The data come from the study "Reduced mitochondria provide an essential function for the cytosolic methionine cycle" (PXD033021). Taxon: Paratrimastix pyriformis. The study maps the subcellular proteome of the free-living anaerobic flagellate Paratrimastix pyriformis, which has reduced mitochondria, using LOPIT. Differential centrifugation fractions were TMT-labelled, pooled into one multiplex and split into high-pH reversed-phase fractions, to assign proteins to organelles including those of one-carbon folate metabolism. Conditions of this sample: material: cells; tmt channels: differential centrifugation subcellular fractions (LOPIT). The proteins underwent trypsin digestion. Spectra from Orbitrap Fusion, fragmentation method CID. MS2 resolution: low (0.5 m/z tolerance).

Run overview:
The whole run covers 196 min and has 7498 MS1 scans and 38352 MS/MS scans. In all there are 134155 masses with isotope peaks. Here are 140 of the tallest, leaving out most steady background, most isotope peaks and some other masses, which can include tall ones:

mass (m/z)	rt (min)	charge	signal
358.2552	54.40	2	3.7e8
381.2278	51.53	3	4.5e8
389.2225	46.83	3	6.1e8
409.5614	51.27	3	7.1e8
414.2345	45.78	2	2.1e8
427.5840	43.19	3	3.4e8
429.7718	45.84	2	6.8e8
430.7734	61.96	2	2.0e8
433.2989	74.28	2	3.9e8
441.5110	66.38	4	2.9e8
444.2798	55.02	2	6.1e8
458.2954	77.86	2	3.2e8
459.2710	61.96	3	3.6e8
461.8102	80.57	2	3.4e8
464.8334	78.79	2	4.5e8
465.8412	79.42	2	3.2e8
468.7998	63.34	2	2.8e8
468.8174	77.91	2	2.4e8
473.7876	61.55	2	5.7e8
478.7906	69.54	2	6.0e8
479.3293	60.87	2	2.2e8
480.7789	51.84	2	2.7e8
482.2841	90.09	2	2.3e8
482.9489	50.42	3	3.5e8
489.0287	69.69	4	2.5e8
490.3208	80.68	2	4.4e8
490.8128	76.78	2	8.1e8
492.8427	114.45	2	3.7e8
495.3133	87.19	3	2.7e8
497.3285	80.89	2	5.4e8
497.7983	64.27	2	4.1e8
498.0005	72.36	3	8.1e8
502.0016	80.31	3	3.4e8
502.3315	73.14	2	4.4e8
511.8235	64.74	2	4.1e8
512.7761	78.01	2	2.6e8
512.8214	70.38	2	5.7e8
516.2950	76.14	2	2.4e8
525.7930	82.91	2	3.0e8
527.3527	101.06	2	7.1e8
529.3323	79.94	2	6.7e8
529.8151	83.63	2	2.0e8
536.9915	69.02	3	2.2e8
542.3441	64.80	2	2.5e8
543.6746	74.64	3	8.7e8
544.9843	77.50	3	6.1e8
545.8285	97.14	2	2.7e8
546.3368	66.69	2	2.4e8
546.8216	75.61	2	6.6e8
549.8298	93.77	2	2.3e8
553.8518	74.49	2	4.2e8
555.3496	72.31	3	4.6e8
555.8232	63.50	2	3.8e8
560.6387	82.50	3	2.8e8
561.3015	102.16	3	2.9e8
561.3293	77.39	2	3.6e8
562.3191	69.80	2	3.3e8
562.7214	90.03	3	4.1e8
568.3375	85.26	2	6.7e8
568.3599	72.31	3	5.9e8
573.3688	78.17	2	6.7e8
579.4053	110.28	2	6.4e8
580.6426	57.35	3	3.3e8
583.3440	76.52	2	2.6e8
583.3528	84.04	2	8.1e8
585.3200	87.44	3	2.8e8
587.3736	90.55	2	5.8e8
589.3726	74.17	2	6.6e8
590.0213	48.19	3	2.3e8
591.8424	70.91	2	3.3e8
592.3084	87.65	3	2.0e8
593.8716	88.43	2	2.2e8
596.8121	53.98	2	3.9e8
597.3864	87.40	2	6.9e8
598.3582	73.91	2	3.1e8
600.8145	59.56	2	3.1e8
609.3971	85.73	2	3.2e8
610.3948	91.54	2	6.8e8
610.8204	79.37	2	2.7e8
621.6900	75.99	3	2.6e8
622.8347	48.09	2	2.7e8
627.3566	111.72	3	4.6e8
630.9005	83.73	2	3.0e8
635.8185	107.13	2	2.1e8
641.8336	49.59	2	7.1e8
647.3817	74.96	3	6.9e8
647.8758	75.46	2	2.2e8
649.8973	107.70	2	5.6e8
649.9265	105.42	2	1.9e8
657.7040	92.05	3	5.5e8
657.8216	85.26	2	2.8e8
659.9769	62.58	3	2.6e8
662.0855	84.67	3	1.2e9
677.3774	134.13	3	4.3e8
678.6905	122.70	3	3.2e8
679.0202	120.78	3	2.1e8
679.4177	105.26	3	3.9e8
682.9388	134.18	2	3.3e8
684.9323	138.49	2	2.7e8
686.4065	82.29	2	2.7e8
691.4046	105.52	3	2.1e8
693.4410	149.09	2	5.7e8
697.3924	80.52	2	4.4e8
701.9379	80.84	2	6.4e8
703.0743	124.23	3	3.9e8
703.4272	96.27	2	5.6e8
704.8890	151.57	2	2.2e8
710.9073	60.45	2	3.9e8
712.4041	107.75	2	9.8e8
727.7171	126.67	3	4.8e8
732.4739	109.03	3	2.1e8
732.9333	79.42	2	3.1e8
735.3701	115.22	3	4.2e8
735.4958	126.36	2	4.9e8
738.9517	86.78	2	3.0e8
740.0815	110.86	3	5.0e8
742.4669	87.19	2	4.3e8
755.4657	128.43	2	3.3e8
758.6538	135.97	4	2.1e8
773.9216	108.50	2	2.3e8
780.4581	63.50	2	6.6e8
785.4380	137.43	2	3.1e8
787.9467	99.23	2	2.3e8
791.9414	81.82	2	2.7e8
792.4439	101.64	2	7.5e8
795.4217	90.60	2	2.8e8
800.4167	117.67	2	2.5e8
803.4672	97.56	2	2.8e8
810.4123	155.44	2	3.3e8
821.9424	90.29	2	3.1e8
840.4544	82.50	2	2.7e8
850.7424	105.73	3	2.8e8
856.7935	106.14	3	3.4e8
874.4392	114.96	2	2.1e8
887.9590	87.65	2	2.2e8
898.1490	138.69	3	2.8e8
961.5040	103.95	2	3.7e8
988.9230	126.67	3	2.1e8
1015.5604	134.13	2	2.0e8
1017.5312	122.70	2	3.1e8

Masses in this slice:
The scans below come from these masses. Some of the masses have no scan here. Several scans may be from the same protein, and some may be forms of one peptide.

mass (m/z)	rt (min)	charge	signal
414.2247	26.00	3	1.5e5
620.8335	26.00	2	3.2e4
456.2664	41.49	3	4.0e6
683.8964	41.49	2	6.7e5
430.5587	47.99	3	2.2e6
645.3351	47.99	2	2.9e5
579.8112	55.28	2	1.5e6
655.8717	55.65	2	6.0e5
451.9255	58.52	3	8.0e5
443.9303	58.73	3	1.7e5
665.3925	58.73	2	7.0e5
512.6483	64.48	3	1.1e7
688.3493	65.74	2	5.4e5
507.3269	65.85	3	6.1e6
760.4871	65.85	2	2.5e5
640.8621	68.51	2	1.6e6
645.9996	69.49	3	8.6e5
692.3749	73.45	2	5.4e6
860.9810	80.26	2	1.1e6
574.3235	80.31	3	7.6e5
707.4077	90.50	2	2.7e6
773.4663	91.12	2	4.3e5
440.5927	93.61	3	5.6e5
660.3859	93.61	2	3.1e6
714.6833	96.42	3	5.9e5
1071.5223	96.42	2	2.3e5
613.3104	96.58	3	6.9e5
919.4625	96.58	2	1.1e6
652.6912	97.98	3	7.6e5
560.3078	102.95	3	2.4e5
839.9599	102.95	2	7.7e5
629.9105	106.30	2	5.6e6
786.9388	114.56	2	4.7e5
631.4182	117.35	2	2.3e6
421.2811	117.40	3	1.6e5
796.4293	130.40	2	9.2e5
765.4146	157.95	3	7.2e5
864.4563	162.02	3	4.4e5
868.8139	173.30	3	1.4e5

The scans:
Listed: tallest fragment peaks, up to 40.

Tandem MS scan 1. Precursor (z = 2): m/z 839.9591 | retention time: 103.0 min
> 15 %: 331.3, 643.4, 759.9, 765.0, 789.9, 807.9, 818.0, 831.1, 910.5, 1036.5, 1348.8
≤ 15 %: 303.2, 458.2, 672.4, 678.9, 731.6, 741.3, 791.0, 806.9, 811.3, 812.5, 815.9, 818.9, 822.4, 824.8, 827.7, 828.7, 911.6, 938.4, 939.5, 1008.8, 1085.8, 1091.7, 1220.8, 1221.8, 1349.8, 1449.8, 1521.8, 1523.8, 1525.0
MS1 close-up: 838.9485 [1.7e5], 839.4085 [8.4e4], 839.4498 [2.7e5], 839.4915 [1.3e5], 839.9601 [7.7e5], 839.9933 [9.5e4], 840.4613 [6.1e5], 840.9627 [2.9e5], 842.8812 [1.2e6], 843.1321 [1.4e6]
Fragment matches:
y7: 741.3
y10 +PVV: 1036.5
y13 +PSQ: 1348.8
b1 +(tmt)-T: 331.3
b4 +PSQ: 643.4
b7 +PVV: 938.4
b8 +F: 1085.8
a1: 303.2
a6: 811.3
a7: 910.5
b6-NH3 or y8-H2O: 822.4
precursor-H2O²⁺: 831.1
y13+i: 1349.8
Proposed sequence: (tmt)-TPSQPVVFGASFGR, 0.90
Source protein: Vacuolar protein sorting-associated protein 13C (PAPYR_3398, A0ABQ8UUH1)

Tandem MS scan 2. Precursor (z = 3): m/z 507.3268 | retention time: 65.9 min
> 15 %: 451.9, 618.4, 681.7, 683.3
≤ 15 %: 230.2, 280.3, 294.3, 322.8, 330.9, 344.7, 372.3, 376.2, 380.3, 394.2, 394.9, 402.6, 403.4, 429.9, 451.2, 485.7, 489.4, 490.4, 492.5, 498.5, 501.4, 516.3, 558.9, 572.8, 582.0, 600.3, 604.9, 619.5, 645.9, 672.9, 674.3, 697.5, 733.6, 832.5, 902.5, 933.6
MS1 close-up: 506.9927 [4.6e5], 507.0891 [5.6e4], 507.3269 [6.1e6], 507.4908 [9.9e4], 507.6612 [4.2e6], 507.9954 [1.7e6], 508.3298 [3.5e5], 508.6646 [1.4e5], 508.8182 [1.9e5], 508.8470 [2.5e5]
Fragment matches:
y1 +K(tmt): 376.2
y2 +L: 489.4
y3 +E: 618.4
y4 +D: 733.6
y5 +V: 832.5
y6 +T: 933.6
b1²⁺ +(tmt)-K(tmt): 294.3
b3²⁺ +TV: 394.2
b4²⁺ +D: 451.9
b5²⁺ +E: 516.3
b6²⁺ +L: 572.8
precursor-H2O³⁺: 501.4
y2+i: 490.4
y3+i: 619.5
Proposed sequence: (tmt)-K(tmt)TVDELK(tmt), 0.99
Source protein: 60S ribosomal protein L7 (PAPYR_6524, A0ABQ8UI34)

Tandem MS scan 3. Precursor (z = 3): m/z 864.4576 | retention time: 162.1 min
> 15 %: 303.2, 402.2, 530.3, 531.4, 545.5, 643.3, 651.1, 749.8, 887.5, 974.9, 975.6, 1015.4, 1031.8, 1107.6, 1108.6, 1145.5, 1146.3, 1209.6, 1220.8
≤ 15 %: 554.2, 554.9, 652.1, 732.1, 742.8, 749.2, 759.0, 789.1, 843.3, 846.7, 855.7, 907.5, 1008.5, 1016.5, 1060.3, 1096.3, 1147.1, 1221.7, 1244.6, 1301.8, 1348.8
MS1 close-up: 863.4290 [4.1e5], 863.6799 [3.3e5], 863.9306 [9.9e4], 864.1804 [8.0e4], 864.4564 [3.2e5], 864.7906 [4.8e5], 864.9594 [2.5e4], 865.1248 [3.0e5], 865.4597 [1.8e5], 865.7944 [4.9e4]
Fragment matches:
y2 +QR: 303.2
y3 +V: 402.2
y4 +Q: 530.3
y5 +I: 643.3
y7 +DE: 887.5
y8 +Q: 1015.4
y12²⁺: 742.8
y14²⁺ +TV: 843.3
b7: 907.5
b8 +T: 1008.5
b9 +V: 1107.6
b10 +I: 1220.8
b11 +Q: 1348.8
b13²⁺ +DL: 789.1
b16²⁺ +QDE: 974.9
b17²⁺ +I: 1031.8
b19²⁺ +QV: 1145.5
b20²⁺ +Q: 1209.6
y4+i: 531.4
y8+i: 1016.5
b10+i: 1221.7
Proposed sequence: (tmt)-AEYGGLSTVIQDLQDEIQVQR, 0.99
Source protein: Flagella associated protein (PAPYR_3879, A0ABQ8ULT4)

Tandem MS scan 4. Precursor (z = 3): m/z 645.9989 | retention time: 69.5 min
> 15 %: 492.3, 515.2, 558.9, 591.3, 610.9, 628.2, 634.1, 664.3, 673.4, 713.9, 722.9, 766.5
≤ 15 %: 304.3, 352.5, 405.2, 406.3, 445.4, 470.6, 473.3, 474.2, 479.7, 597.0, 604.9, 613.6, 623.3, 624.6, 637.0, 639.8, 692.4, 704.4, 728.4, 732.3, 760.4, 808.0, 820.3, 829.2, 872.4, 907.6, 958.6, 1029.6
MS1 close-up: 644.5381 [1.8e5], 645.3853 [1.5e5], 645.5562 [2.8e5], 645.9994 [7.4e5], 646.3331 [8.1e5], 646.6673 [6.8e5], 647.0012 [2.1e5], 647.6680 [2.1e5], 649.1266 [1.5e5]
Fragment matches:
y2 +ER: 304.3
y3 +T: 405.2
y4 +S: 492.3
y5 +V: 591.3
y6 +T: 692.4
y7 +Q: 820.3
y8 +S: 907.6
y11²⁺ +TEA: 604.9
b4: 728.4
b6 +TE: 958.6
b7 +A: 1029.6
b7²⁺: 515.2
b8²⁺ +S: 558.9
b10²⁺ +QT: 673.4
b11²⁺ +V: 722.9
b12²⁺ +S: 766.5
y8-H2O²⁺: 445.4
b10-H2O²⁺: 664.3
b11-H2O²⁺: 713.9
b13-H2O²⁺: 808.0
Proposed sequence: (tmt)-QQLETEASQTVSTER, 0.99
Source protein: Flagella associated protein (PAPYR_3879, A0ABQ8ULT4)

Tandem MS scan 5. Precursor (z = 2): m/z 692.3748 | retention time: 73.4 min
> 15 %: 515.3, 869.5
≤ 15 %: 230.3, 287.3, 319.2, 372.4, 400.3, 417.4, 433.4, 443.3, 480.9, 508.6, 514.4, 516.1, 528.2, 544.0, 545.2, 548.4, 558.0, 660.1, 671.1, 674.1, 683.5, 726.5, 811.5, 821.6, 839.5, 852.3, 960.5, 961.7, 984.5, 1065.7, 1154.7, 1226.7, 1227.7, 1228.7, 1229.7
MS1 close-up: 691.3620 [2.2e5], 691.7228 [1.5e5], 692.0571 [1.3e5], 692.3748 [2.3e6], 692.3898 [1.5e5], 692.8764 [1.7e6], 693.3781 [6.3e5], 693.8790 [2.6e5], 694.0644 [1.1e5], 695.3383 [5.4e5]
Fragment matches:
y3 +GSR: 319.2
y5 +PE: 545.2
y8 +PNL: 869.5
y9 +D: 984.5
b1 +(tmt)-G: 287.3
b2 +I: 400.3
b3 +D: 515.3
b5 +PN: 726.5
b6 +L: 839.5
b8 +PE: 1065.7
y5-NH3: 528.2
b6-H2O: 821.6
a2: 372.4
a6: 811.5
precursor-H2O²⁺: 683.5
b3+i: 516.1
Proposed sequence: (tmt)-GIDPNLPEGSR, 0.99
Source protein: RRM domain-containing protein (PAPYR_3030, A0ABQ8UNL8)

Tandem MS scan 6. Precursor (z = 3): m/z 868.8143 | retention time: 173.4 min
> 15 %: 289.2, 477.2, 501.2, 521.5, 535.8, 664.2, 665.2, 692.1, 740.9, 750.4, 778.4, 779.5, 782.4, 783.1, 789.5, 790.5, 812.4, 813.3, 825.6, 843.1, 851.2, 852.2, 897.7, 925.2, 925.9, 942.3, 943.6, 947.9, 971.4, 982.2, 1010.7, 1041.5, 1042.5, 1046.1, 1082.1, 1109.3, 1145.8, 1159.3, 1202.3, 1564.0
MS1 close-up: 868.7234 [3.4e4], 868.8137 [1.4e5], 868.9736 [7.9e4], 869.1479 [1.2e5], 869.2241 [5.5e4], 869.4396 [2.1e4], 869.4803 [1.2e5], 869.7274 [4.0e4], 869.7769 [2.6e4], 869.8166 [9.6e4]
Fragment matches:
y3 +GGR: 289.2
y5 +IV: 501.2
y6 +Y: 664.2
y9 +QAF: 1010.7
y14: 1564.0
y14²⁺: 782.4
b7: 942.3
b8 +V: 1041.5
b8²⁺: 521.5
b15²⁺: 897.7
b16²⁺ +F: 971.4
b18²⁺ +YI: 1109.3
b8+i: 1042.5
Proposed sequence: (tmt)-SDPNSLVVPILTEQAFYIVGGR, 0.90
Source protein: Tyrosine-protein kinase ephrin type A/B receptor-like domain-containing protein (PAPYR_9194, A0ABQ8UAJ2)

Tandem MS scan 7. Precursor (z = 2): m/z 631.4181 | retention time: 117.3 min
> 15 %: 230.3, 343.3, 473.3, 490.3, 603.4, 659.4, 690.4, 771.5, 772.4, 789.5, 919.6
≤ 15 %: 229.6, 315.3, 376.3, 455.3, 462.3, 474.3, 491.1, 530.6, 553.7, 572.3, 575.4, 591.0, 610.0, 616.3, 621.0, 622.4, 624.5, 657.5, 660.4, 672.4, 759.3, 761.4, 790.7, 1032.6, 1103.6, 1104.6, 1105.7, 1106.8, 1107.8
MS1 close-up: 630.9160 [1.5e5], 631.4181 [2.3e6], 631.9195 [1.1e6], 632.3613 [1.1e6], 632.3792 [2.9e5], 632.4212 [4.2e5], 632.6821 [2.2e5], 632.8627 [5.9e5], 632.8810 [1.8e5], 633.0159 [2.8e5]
Fragment matches:
y1 +K(tmt): 376.3
y2 +P: 473.3
y3 +V: 572.3
y4 +S: 659.4
y5 +L: 772.4
y6 +F: 919.6
b1 +(tmt)-L: 343.3
b2 +F: 490.3
b3 +L: 603.4
b4 +S: 690.4
b5 +V: 789.5
y2-H2O: 455.3
b4-H2O: 672.4
b5-H2O: 771.5
a1: 315.3
a2: 462.3
a3: 575.4
a5: 761.4
precursor-H2O²⁺: 622.4
y2+i: 474.3
b2+i: 491.1
y4+i: 660.4
Proposed sequence: (tmt)-LFLSVPK(tmt), 0.99
Source protein: RRM domain-containing protein (PAPYR_3030, A0ABQ8UNL8)

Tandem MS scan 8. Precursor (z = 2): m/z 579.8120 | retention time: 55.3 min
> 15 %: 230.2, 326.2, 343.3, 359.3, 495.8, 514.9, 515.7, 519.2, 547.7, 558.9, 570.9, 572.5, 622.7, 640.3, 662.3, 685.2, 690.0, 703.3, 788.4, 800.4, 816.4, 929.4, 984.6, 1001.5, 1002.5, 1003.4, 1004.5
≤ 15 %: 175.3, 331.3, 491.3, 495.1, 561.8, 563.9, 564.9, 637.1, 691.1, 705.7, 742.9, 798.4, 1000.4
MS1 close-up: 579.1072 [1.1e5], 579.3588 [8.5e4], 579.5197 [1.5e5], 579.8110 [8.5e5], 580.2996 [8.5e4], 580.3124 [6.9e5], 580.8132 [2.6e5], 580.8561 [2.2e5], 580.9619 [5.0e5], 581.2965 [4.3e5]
Fragment matches:
y3 +PAR: 343.3
y6 +PSI: 640.3
y7 +C(cam): 800.4
b1 +(tmt)-E: 359.3
b2 +C(cam): 519.2
b4 +PS: 703.3
b5 +I: 816.4
b7 +PA: 984.6
b5-H2O: 798.4
a1: 331.3
a2: 491.3
precursor-H2O²⁺: 570.9
Proposed sequence: (tmt)-EC(cam)PSIPAR, 0.80
Source protein: Oxidized purine nucleoside triphosphate hydrolase (PAPYR_1324, A0ABQ8USN7), if the peptide is right

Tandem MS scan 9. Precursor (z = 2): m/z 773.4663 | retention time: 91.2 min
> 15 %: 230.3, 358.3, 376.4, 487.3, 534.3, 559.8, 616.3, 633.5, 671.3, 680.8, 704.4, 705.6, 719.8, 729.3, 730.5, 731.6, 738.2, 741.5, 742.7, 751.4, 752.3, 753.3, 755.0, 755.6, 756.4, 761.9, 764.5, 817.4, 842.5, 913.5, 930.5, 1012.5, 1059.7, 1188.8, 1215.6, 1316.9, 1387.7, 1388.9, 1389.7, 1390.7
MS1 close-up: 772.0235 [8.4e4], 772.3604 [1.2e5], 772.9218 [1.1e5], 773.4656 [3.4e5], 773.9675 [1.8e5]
Fragment matches:
y1 +K(tmt): 376.4
y3 +SA: 534.3
y4 +V: 633.5
y5 +A: 704.4
y6 +I: 817.4
y7 +L: 930.5
y8 +E: 1059.7
y9 +E: 1188.8
b1 +(tmt)-Q: 358.3
b2 +E: 487.3
b3 +E: 616.3
b4 +L: 729.3
b5 +I: 842.5
b6 +A: 913.5
b7 +V: 1012.5
precursor-H2O²⁺: 764.5
y5+i: 705.6
Proposed sequence: (tmt)-QEELIAVSAK(tmt), 0.99
Source protein: Flagella associated protein (PAPYR_3879, A0ABQ8ULT4)

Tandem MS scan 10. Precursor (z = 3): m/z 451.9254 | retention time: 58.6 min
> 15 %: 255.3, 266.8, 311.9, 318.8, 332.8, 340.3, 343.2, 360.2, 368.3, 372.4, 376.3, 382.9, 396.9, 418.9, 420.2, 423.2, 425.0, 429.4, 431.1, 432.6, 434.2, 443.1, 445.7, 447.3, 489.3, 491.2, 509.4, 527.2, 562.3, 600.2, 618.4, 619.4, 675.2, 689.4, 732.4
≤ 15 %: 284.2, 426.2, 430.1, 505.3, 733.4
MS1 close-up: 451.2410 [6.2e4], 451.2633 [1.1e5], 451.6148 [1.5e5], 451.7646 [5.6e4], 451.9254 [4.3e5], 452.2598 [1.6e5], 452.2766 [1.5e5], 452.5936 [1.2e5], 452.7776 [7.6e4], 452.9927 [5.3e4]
Fragment matches:
y3 +GQR: 360.2
y4 +M: 491.2
y5 +A: 562.3
y6 +I: 675.2
y7 +G: 732.4
y8²⁺ +I: 423.2
y10²⁺ +AH: 527.2
b2 +(tmt)-AA: 372.4
b3 +H: 509.4
b3²⁺: 255.3
b4²⁺ +I: 311.9
b5²⁺ +G: 340.3
b6²⁺ +I: 396.9
b7²⁺ +A: 432.6
y3-NH3: 343.2
y7+i: 733.4
Proposed sequence: (tmt)-AAHIGIAMGQR, 0.98
Source protein: Ion-transporting P-type ATPase (PAPYR_4955, A0ABQ8ULM8)

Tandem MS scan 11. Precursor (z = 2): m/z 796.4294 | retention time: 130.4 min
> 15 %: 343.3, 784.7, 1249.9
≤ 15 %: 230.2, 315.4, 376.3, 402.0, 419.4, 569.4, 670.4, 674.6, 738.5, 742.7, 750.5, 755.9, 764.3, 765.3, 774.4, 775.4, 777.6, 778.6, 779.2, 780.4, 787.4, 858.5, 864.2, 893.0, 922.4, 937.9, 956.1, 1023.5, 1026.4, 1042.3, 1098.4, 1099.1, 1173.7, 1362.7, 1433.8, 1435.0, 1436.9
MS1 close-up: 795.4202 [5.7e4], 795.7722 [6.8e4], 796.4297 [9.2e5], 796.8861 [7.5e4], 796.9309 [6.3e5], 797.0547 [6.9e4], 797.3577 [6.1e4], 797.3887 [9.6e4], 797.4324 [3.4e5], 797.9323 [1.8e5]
Fragment matches:
y3 +PFR: 419.4
y7: 922.4
y8 +T: 1023.5
y10 +PE: 1249.9
b1 +(tmt)-L: 343.3
b3 +PE: 569.4
b4 +T: 670.4
b7 +PMQ: 1026.4
b8 +F: 1173.7
a1: 315.4
Proposed sequence: (tmt)-LPETPMQFPFR, 0.99
Source protein: Ion-transporting P-type ATPase (PAPYR_4955, A0ABQ8ULM8)

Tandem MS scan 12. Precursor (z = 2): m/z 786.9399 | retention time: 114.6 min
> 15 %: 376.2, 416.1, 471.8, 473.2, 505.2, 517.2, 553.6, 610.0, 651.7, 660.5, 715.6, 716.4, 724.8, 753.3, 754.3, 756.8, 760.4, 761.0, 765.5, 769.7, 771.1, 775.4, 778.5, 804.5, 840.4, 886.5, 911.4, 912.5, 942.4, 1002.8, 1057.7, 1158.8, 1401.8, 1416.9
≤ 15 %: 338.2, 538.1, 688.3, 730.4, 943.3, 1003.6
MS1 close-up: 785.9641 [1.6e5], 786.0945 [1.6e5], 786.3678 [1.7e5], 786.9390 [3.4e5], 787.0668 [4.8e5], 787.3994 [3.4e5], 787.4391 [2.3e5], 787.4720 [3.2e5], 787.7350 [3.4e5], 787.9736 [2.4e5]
Fragment matches: -
Proposed sequence: unknown

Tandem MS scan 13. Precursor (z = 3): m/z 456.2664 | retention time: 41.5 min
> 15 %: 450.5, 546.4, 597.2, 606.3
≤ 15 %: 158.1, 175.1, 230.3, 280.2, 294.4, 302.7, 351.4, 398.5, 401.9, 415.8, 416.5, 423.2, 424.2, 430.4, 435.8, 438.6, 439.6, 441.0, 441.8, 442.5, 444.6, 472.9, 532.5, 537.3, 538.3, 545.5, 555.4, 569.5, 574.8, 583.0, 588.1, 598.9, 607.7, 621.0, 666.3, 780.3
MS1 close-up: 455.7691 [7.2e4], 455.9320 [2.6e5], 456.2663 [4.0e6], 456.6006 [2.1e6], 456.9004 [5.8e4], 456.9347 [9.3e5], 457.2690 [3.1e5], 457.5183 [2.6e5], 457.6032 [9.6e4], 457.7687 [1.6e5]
Fragment matches:
y1 +R: 175.1
y4 +NFT: 537.3
y5 +E: 666.3
y6 +N: 780.3
b1²⁺ +(tmt)-K(tmt): 294.4
b2²⁺ +N: 351.4
b3²⁺ +E: 415.8
b4²⁺ +N: 472.9
b5²⁺ +F: 546.4
b6²⁺ +T: 597.2
y1-NH3: 158.1
b6-H2O²⁺: 588.1
precursor-H2O³⁺: 450.5
y4+i: 538.3
Proposed sequence: (tmt)-K(tmt)NENFTR, 0.95
Source protein: 60S ribosomal protein L7 (PAPYR_6524, A0ABQ8UI34)

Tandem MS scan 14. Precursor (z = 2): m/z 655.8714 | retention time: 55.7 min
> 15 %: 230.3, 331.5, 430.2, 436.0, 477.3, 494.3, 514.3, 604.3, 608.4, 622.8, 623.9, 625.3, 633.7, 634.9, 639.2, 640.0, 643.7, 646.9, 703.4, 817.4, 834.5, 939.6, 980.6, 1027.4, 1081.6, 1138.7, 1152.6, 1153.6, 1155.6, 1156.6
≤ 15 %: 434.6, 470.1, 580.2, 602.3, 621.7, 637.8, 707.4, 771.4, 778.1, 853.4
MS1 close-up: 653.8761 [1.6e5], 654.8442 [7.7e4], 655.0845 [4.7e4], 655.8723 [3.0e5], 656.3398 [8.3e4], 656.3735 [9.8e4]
Fragment matches:
y2 +TK(tmt): 477.3
y4 +PE: 703.4
y5 +N: 817.4
y6 +Y: 980.6
b2 +(tmt)-TY: 494.3
b3 +N: 608.4
b5 +PE: 834.5
precursor-H2O²⁺: 646.9
Proposed sequence: (tmt)-TYNPETK(tmt), 0.90
Source protein: Amino acid transporter (PAPYR_111, A0ABQ8UUV7)

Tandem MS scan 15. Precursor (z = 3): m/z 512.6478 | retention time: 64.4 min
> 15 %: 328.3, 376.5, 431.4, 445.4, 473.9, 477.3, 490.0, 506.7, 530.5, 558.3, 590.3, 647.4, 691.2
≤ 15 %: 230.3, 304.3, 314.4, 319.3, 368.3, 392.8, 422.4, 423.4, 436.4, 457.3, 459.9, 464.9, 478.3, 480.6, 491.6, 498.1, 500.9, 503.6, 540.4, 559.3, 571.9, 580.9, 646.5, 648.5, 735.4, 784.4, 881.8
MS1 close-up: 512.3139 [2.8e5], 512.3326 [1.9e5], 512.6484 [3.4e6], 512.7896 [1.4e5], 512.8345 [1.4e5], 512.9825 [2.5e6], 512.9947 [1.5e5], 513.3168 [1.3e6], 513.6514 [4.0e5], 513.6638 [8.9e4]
Fragment matches:
y2 +TK(tmt): 477.3
y3 +I: 590.3
y4 +G: 647.4
y5 +H: 784.4
y7²⁺ +PP: 490.0
b2 +(tmt)-LN: 457.3
b3 +T: 558.3
b4²⁺ +P: 328.3
b6²⁺ +PH: 445.4
b7²⁺ +G: 473.9
b9²⁺ +IT: 580.9
b5-NH3: 735.4
b6-H2O²⁺: 436.4
b7-H2O²⁺: 464.9
b9-H2O²⁺: 571.9
b5²⁺ or y1: 376.5
b8²⁺ or a3: 530.5
y8²⁺ or b3-H2O: 540.4
precursor-H2O³⁺: 506.7
y2+i: 478.3
b3+i: 559.3
y4+i: 648.5
Proposed sequence: (tmt)-LNTPPHGITK(tmt), 0.99
Source protein: 60S ribosomal protein L7 (PAPYR_6524, A0ABQ8UI34)

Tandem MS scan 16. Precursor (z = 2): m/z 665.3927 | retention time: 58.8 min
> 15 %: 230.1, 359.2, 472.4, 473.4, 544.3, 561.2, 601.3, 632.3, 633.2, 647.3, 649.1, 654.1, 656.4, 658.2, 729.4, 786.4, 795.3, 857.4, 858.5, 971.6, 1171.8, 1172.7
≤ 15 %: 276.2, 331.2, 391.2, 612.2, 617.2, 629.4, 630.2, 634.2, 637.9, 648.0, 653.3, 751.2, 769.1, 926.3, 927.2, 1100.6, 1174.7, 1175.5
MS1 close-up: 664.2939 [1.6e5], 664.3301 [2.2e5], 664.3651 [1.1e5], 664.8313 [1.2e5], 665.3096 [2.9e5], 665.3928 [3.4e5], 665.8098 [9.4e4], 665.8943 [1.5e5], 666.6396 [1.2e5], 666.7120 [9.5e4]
Fragment matches:
y2 +PK(tmt): 473.4
y3 +A: 544.3
y5 +GQ: 729.4
y6 +E: 858.5
y7 +I: 971.6
b1 +(tmt)-E: 359.2
b2 +I: 472.4
b3 +E: 601.3
b4 +G: 658.2
b5 +Q: 786.4
b6 +A: 857.4
a1: 331.2
precursor-H2O²⁺: 656.4
Proposed sequence: (tmt)-EIEGQAPK(tmt), 0.99
Source protein: Flagella associated protein (PAPYR_3879, A0ABQ8ULT4)

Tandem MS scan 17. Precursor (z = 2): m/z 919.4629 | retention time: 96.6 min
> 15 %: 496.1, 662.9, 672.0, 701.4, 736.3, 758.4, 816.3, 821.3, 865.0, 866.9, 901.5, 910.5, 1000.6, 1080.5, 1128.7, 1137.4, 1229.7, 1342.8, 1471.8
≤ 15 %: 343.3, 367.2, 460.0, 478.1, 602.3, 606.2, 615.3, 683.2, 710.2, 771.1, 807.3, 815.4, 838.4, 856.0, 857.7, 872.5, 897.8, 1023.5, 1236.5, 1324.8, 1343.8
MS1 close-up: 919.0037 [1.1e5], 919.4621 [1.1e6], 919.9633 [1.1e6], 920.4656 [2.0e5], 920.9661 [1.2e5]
Fragment matches:
y3 +C(cam)TS: 367.2
y4 +E: 496.1
y6 +TI: 710.2
y7 +Q: 838.4
y10 +GGA: 1023.5
y11 +G: 1080.5
y12 +G: 1137.4
y13 +V: 1236.5
b1 +(tmt)-L: 343.3
b4 +TGT: 602.3
b5 +V: 701.4
b6 +G: 758.4
b7 +G: 815.4
b8 +G: 872.5
b10 +GA: 1000.6
b11 +Q: 1128.7
b12 +T: 1229.7
b13 +I: 1342.8
b14 +E: 1471.8
y7-NH3: 821.3
b13-H2O: 1324.8
precursor-H2O²⁺: 910.5
b13+i: 1343.8
Proposed sequence: (tmt)-LTGTVGGGGAQTIEC(cam)TS, 0.99
Source protein: Adhesin domain-containing protein (PAPYR_3462, A0ABQ8USU1)

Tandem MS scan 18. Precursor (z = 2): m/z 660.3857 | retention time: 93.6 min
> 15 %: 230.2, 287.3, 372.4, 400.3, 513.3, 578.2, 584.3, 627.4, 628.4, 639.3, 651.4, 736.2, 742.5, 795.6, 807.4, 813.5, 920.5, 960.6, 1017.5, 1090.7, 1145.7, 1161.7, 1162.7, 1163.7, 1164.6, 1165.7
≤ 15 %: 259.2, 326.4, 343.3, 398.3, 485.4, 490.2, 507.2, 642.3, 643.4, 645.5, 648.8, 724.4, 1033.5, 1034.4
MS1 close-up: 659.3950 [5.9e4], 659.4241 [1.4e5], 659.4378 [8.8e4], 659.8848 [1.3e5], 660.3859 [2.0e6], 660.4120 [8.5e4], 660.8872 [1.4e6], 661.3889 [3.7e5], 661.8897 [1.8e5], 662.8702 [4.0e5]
Fragment matches:
y4: 507.2
y5 +A: 578.2
y7 +AS: 736.2
y8 +A: 807.4
y9 +I: 920.5
y10 +L: 1033.5
b1 +(tmt)-G: 287.3
b2 +L: 400.3
b3 +I: 513.3
b4 +A: 584.3
b6 +AS: 742.5
b7 +A: 813.5
b8 +F: 960.6
b9 +G: 1017.5
b10 +Q: 1145.7
y4-NH3: 490.2
b6-H2O: 724.4
b7-H2O: 795.6
a1: 259.2
a2: 372.4
a3: 485.4
a5: 627.4
precursor-H2O²⁺: 651.4
Proposed sequence: (tmt)-GLIAASAFGQR, 0.99
Source protein: 3'(2'),5'-bisphosphate nucleotidase (PAPYR_5503, A0ABQ8UJY9)

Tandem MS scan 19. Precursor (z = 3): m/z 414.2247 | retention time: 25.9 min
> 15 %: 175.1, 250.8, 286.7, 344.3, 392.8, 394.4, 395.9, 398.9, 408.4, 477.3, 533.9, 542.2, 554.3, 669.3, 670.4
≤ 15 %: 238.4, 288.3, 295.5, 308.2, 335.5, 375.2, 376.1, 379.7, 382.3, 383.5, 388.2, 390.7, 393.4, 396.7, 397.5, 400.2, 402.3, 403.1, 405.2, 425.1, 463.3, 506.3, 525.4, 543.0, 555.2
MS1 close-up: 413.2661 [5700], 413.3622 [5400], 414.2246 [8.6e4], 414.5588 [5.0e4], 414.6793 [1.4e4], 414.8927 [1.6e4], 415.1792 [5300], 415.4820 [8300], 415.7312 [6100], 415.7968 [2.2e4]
Fragment matches:
y1 +R: 175.1
y3 +HL: 425.1
y4 +E: 554.3
y5 +D: 669.3
y6²⁺ +D: 392.8
b3²⁺ +(tmt)-RAD: 286.7
b4²⁺ +D: 344.3
b6²⁺ +EH: 477.3
b7²⁺ +L: 533.9
b5-NH3²⁺ or b5-H2O²⁺: 400.2
precursor-H2O³⁺: 408.4
Proposed sequence: (tmt)-RADDEHLR, 0.98
Source protein: Flagella associated protein (PAPYR_3879, A0ABQ8ULT4)

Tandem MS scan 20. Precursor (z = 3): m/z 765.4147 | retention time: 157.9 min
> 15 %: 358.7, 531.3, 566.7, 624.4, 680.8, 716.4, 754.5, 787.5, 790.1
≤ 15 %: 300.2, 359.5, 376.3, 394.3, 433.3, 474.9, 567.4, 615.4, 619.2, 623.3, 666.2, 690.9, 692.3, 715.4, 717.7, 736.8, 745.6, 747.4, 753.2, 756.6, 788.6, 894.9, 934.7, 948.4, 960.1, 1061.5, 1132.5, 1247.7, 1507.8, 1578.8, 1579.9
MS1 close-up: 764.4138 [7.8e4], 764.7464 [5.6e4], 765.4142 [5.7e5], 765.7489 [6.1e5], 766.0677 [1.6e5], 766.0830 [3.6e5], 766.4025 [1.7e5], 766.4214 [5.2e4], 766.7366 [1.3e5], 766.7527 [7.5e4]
Fragment matches:
y1 +K(tmt): 376.3
y2 +G: 433.3
y4 +PW: 716.4
y4²⁺: 358.7
y5 +A: 787.5
y5²⁺: 394.3
y6 +F: 934.7
b4: 692.3
b6 +QQ: 948.4
b7 +L: 1061.5
b7²⁺: 531.3
b8 +A: 1132.5
b8²⁺: 566.7
b9 +D: 1247.7
b9²⁺: 624.4
b10²⁺ +L: 680.8
b11 +F: 1507.8
b11²⁺: 754.5
b12 +A: 1578.8
b12²⁺: 790.1
b15²⁺ +PWG: 960.1
b9-H2O²⁺: 615.4
b11-H2O²⁺: 745.6
y5+i: 788.6
b12+i: 1579.9
Proposed sequence: (tmt)-TMTEQQLADLFAPWGK(tmt), 0.99
Source protein: RRM domain-containing protein (PAPYR_3030, A0ABQ8UNL8)

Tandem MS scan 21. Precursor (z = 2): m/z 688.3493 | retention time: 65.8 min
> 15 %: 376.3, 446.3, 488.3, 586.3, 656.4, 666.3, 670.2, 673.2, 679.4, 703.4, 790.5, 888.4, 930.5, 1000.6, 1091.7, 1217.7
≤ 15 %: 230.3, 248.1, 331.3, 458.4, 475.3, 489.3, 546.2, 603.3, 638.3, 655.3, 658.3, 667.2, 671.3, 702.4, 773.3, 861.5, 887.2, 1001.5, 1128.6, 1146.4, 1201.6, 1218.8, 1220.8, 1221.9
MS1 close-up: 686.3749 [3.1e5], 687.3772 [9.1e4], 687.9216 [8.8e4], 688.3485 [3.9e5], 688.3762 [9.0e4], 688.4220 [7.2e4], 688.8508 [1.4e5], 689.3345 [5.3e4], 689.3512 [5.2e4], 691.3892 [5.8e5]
Fragment matches:
y4: 488.3
y5 +D: 603.3
y8 +PTE: 930.5
b1 +(tmt)-T: 331.3
b2 +D: 446.3
b5 +PTE: 773.3
b6 +D: 888.4
b7 +L: 1001.5
b9 +AE: 1201.6
y5-NH3: 586.3
precursor-H2O²⁺: 679.4
y4+i: 489.3
Proposed sequence: (tmt)-TDPTEDLAER, 0.95
Source protein: Amino acid transporter (PAPYR_111, A0ABQ8UUV7)

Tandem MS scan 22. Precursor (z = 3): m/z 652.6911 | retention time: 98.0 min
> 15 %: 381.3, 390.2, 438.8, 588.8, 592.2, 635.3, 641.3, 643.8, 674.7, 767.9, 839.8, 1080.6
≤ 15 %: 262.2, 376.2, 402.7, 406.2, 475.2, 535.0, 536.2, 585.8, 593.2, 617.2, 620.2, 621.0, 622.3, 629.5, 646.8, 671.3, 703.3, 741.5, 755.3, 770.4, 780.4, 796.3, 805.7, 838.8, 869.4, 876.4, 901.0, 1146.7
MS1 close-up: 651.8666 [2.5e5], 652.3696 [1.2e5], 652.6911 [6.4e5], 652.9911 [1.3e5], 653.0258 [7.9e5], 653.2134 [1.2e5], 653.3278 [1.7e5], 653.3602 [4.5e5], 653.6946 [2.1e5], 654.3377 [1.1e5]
Fragment matches:
y1 +K(tmt): 376.2
y2 +V: 475.2
y3 +F: 622.3
y5 +GT: 780.4
y8 +GNE: 1080.6
b4²⁺: 381.3
b5 +N(deam): 876.4
b5²⁺: 438.8
b8²⁺ +GNE: 588.8
b9²⁺ +G: 617.2
b11²⁺ +TF: 741.5
y11-H2O²⁺: 703.3
Proposed sequence: (tmt)-FRLDN(deam)GNEGTFVK(tmt), 0.98
Source protein: 60S ribosomal protein L7 (PAPYR_6524, A0ABQ8UI34)

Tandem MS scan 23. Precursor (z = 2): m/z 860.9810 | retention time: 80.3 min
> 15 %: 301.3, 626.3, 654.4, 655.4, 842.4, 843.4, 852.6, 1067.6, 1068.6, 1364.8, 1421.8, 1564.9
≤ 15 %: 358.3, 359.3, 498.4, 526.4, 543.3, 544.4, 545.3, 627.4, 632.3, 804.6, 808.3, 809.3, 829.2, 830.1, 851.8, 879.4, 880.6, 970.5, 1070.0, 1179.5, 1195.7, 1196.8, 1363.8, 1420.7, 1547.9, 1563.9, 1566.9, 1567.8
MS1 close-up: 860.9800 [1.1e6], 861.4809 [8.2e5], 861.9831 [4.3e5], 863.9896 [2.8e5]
Fragment matches:
y3 +ALR: 359.3
y5 +GE: 545.3
y6 +S: 632.3
y8 +PL: 842.4
y10 +GA: 970.5
y11 +P: 1067.6
y12 +Q: 1195.7
y14 +PA: 1363.8
y15 +G: 1420.7
b1 +(tmt)-A: 301.3
b2 +G: 358.3
b4 +PA: 526.4
b5 +Q: 654.4
b7 +PG: 808.3
b8 +A: 879.4
a4: 498.4
a5: 626.3
b5+i: 655.4
Proposed sequence: (tmt)-AGPAQPGAPLSGEALR, 0.99
Source protein: Vacuolar protein sorting-associated protein 13C (PAPYR_3398, A0ABQ8UUH1)

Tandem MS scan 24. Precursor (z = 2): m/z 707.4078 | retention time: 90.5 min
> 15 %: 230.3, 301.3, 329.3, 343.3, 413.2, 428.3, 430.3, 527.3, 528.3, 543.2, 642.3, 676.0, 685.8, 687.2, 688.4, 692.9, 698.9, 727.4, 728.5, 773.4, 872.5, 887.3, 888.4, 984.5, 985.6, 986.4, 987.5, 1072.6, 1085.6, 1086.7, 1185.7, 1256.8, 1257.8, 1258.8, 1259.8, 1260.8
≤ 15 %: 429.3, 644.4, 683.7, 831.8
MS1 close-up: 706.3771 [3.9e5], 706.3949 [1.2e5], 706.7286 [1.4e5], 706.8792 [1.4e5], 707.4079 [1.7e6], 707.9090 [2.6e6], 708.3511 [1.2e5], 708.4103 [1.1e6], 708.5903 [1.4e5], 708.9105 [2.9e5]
Fragment matches:
y4: 430.3
y5 +L: 543.2
y7 +PS: 727.4
y8 +C(cam): 887.3
y9 +V: 986.4
y10 +V: 1085.6
b1 +(tmt)-V: 329.3
b2 +V: 428.3
b3 +V: 527.3
b4 +C(cam): 687.2
b7 +PSL: 984.5
y4-NH3: 413.2
a1: 301.3
b2+i: 429.3
b4+i: 688.4
Proposed sequence: (tmt)-VVVC(cam)PSLPSAR, 0.95
Source protein: Transmembrane protein (PAPYR_7479, A0ABQ8UFN6)

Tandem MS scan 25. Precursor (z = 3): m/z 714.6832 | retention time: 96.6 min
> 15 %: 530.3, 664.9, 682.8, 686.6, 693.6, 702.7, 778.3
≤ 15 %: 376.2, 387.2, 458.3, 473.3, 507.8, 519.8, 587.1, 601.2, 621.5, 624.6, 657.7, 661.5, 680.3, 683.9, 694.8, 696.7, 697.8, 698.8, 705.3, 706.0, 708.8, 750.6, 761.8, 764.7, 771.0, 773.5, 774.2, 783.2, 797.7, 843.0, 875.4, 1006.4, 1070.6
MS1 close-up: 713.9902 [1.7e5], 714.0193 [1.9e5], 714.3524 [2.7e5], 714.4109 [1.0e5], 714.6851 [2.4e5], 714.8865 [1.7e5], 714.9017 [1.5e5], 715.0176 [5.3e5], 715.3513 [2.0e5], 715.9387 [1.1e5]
Fragment matches:
y3 +PDR: 387.2
y4 +A: 458.3
b10²⁺: 664.9
b13²⁺ +QVE: 843.0
y5 or b3: 587.1
y6 or b4: 686.6
y14²⁺ or b12²⁺: 778.3
precursor-H2O³⁺: 708.8
Proposed sequence: (tmt)-ELDVGDC(cam)PNVQVEAPDR, 0.90
Source protein: Leucine Rich Repeat family protein (PAPYR_1764, A0ABQ8URA6)

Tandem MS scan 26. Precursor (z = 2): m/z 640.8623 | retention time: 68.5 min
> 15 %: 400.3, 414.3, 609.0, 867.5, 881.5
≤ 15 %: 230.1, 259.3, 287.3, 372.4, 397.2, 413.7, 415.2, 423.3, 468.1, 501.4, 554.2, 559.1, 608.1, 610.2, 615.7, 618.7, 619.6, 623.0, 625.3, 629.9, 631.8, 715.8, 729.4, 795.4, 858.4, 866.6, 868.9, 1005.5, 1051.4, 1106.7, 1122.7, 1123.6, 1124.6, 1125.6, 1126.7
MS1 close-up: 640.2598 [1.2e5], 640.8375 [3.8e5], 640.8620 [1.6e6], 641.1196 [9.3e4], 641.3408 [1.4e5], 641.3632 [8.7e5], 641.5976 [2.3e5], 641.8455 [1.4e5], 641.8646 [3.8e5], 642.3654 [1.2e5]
Fragment matches:
y4: 414.3
y9: 881.5
b1 +(tmt)-G: 287.3
b2 +L: 400.3
b7: 867.5
b10 +PAA: 1106.7
y4-NH3: 397.2
a2: 372.4
precursor-H2O²⁺: 631.8
y4+i: 415.2
Proposed sequence: (tmt)-GLPGPTDPAAR, 0.99
Source protein: Phosphoenolpyruvate synthase (PAPYR_7372, A0ABQ8UFK7)

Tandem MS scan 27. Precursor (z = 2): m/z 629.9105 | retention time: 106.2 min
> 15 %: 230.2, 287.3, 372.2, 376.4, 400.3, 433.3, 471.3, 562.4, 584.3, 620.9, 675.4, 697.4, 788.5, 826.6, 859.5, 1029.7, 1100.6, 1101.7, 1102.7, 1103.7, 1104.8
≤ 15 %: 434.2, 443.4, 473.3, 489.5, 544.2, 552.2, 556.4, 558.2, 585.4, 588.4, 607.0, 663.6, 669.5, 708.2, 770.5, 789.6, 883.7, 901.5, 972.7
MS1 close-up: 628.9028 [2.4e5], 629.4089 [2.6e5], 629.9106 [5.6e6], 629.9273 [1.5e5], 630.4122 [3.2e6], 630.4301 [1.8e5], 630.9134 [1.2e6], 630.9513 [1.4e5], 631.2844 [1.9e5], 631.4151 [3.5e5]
Fragment matches:
y1 +K(tmt): 376.4
y2 +G: 433.3
y3 +E: 562.4
y4 +L: 675.4
y5 +L: 788.5
y6 +A: 859.5
y7 +L: 972.7
b1 +(tmt)-G: 287.3
b2 +L: 400.3
b3 +A: 471.3
b4 +L: 584.3
b5 +L: 697.4
b6 +E: 826.6
b7 +G: 883.7
y3-H2O: 544.2
y5-H2O: 770.5
a2: 372.2
a3: 443.4
a4: 556.4
a5: 669.5
precursor-H2O²⁺: 620.9
y2+i: 434.2
b4+i: 585.4
y5+i: 789.6
Proposed sequence: (tmt)-GLALLEGK(tmt), 0.99
Source protein: 3'(2'),5'-bisphosphate nucleotidase (PAPYR_5503, A0ABQ8UJY9)

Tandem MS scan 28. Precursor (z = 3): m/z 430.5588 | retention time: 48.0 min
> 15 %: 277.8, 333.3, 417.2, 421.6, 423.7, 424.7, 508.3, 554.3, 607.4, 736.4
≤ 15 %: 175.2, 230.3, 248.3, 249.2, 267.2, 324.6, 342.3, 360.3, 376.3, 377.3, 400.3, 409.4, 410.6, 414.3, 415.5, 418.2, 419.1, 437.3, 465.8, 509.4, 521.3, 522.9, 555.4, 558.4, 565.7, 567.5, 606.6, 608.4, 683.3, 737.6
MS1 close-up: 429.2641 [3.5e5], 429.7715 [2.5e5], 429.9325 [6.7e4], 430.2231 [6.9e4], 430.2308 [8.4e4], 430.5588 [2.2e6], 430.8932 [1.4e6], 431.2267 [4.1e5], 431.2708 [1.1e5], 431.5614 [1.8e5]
Fragment matches:
y1 +R: 175.2
y3 +NA: 360.3
y4 +G: 417.2
y5 +H: 554.3
y5²⁺: 277.8
y6 +E: 683.3
b1 +(tmt)-F: 377.3
b2 +M: 508.3
b3 +V: 607.4
b4 +E: 736.4
b5²⁺ +H: 437.3
b6²⁺ +G: 465.8
b7²⁺ +N: 522.9
b8²⁺ +A: 558.4
y6-H2O²⁺: 333.3
precursor-H2O³⁺: 424.7
y4+i: 418.2
b2+i: 509.4
y5+i: 555.4
b3+i: 608.4
b4+i: 737.6
Proposed sequence: (tmt)-FMVEHGNAR, 0.99
Source protein: ARF GTPase activator (PAPYR_3241, A0ABQ8UN43)

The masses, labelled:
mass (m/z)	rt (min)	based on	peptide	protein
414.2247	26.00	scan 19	(tmt)-RADDEHLR	Flagella associated protein (A0ABQ8ULT4)
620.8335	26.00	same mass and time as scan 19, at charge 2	(tmt)-RADDEHLR	Flagella associated protein (A0ABQ8ULT4)
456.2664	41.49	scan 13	(tmt)-K(tmt)NENFTR	60S ribosomal protein L7 (A0ABQ8UI34)
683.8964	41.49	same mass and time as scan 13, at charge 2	(tmt)-K(tmt)NENFTR	60S ribosomal protein L7 (A0ABQ8UI34)
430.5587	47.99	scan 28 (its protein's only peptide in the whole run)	(tmt)-FMVEHGNAR	ARF GTPase activator (A0ABQ8UN43) (rests on one peptide)
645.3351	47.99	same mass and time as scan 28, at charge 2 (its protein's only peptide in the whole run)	(tmt)-FMVEHGNAR	ARF GTPase activator (A0ABQ8UN43) (rests on one peptide)
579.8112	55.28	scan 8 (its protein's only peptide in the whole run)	(tmt)-EC(cam)PSIPAR (uncertain)	Oxidized purine nucleoside triphosphate hydrolase (A0ABQ8USN7), if the peptide is right (rests on one peptide)
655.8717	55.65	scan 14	(tmt)-TYNPETK(tmt)	Amino acid transporter (A0ABQ8UUV7)
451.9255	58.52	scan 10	(tmt)-AAHIGIAMGQR	Ion-transporting P-type ATPase (A0ABQ8ULM8)
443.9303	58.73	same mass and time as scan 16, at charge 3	(tmt)-EIEGQAPK(tmt)	Flagella associated protein (A0ABQ8ULT4)
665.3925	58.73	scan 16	(tmt)-EIEGQAPK(tmt)	Flagella associated protein (A0ABQ8ULT4)
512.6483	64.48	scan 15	(tmt)-LNTPPHGITK(tmt)	60S ribosomal protein L7 (A0ABQ8UI34)
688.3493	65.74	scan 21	(tmt)-TDPTEDLAER	Amino acid transporter (A0ABQ8UUV7)
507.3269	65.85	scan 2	(tmt)-K(tmt)TVDELK(tmt)	60S ribosomal protein L7 (A0ABQ8UI34)
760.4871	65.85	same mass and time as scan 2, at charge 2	(tmt)-K(tmt)TVDELK(tmt)	60S ribosomal protein L7 (A0ABQ8UI34)
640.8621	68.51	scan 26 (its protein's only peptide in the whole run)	(tmt)-GLPGPTDPAAR	Phosphoenolpyruvate synthase (A0ABQ8UFK7) (rests on one peptide)
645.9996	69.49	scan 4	(tmt)-QQLETEASQTVSTER	Flagella associated protein (A0ABQ8ULT4)
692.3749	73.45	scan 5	(tmt)-GIDPNLPEGSR	RRM domain-containing protein (A0ABQ8UNL8)
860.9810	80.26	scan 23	(tmt)-AGPAQPGAPLSGEALR	Vacuolar protein sorting-associated protein 13C (A0ABQ8UUH1)
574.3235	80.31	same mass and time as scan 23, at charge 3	(tmt)-AGPAQPGAPLSGEALR	Vacuolar protein sorting-associated protein 13C (A0ABQ8UUH1)
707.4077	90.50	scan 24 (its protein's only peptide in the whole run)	(tmt)-VVVC(cam)PSLPSAR	Transmembrane protein (A0ABQ8UFN6) (rests on one peptide)
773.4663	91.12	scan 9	(tmt)-QEELIAVSAK(tmt)	Flagella associated protein (A0ABQ8ULT4)
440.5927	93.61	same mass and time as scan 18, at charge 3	(tmt)-GLIAASAFGQR	3'(2'),5'-bisphosphate nucleotidase (A0ABQ8UJY9)
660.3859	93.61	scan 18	(tmt)-GLIAASAFGQR	3'(2'),5'-bisphosphate nucleotidase (A0ABQ8UJY9)
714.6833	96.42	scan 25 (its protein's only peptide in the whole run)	(tmt)-ELDVGDC(cam)PNVQVEAPDR	Leucine Rich Repeat family protein (A0ABQ8URA6) (rests on one peptide)
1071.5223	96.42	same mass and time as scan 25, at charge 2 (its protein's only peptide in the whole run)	(tmt)-ELDVGDC(cam)PNVQVEAPDR	Leucine Rich Repeat family protein (A0ABQ8URA6) (rests on one peptide)
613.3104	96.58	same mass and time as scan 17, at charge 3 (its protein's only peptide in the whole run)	(tmt)-LTGTVGGGGAQTIEC(cam)TS	Adhesin domain-containing protein (A0ABQ8USU1) (rests on one peptide)
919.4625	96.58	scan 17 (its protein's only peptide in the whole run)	(tmt)-LTGTVGGGGAQTIEC(cam)TS	Adhesin domain-containing protein (A0ABQ8USU1) (rests on one peptide)
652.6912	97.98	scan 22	(tmt)-FRLDN(deam)GNEGTFVK(tmt)	60S ribosomal protein L7 (A0ABQ8UI34)
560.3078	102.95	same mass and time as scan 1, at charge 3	(tmt)-TPSQPVVFGASFGR	Vacuolar protein sorting-associated protein 13C (A0ABQ8UUH1)
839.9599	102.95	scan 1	(tmt)-TPSQPVVFGASFGR	Vacuolar protein sorting-associated protein 13C (A0ABQ8UUH1)
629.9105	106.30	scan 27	(tmt)-GLALLEGK(tmt)	3'(2'),5'-bisphosphate nucleotidase (A0ABQ8UJY9)
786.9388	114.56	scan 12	unassigned	-
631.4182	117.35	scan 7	(tmt)-LFLSVPK(tmt)	RRM domain-containing protein (A0ABQ8UNL8)
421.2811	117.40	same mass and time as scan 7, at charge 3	(tmt)-LFLSVPK(tmt)	RRM domain-containing protein (A0ABQ8UNL8)
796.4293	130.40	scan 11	(tmt)-LPETPMQFPFR	Ion-transporting P-type ATPase (A0ABQ8ULM8)
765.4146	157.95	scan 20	(tmt)-TMTEQQLADLFAPWGK(tmt)	RRM domain-containing protein (A0ABQ8UNL8)
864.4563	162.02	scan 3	(tmt)-AEYGGLSTVIQDLQDEIQVQR	Flagella associated protein (A0ABQ8ULT4)
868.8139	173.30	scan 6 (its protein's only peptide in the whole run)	(tmt)-SDPNSLVVPILTEQAFYIVGGR	Tyrosine-protein kinase ephrin type A/B receptor-like domain-containing protein (A0ABQ8UAJ2) (rests on one peptide)

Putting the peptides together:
- Scans 1 and 23: 2 peptides of Vacuolar protein sorting-associated protein 13C (PAPYR_3398, A0ABQ8UUH1). These scans cover residues 179-192 and 489-504 of its 2314 residues.
- Scans 2, 13, 15 and 22: 4 peptides of 60S ribosomal protein L7 (PAPYR_6524, A0ABQ8UI34). These scans cover residues 4-10, 20-26, 111-123 and 213-222 of its 248 residues.
- Scans 3, 4, 9, 16 and 19: 5 peptides of Flagella associated protein (PAPYR_3879, A0ABQ8ULT4). These scans cover residues 30-39, 371-391, 434-448, 458-465 and 891-898 of its 973 residues.
- Scans 5, 7 and 20: 3 peptides of RRM domain-containing protein (PAPYR_3030, A0ABQ8UNL8). These scans cover residues 18-40 and 399-409 of its 1155 residues.
- Scans 10 and 11: 2 peptides of Ion-transporting P-type ATPase (PAPYR_4955, A0ABQ8ULM8). These scans cover residues 623-633 and 784-794 of its 859 residues.
- Scans 14 and 21: 2 peptides of Amino acid transporter (PAPYR_111, A0ABQ8UUV7). These scans cover residues 2-11 and 402-408 of its 510 residues.
- Scans 18 and 27: 2 peptides of 3'(2'),5'-bisphosphate nucleotidase (PAPYR_5503, A0ABQ8UJY9). These scans cover residues 211-218 and 270-280 of its 309 residues.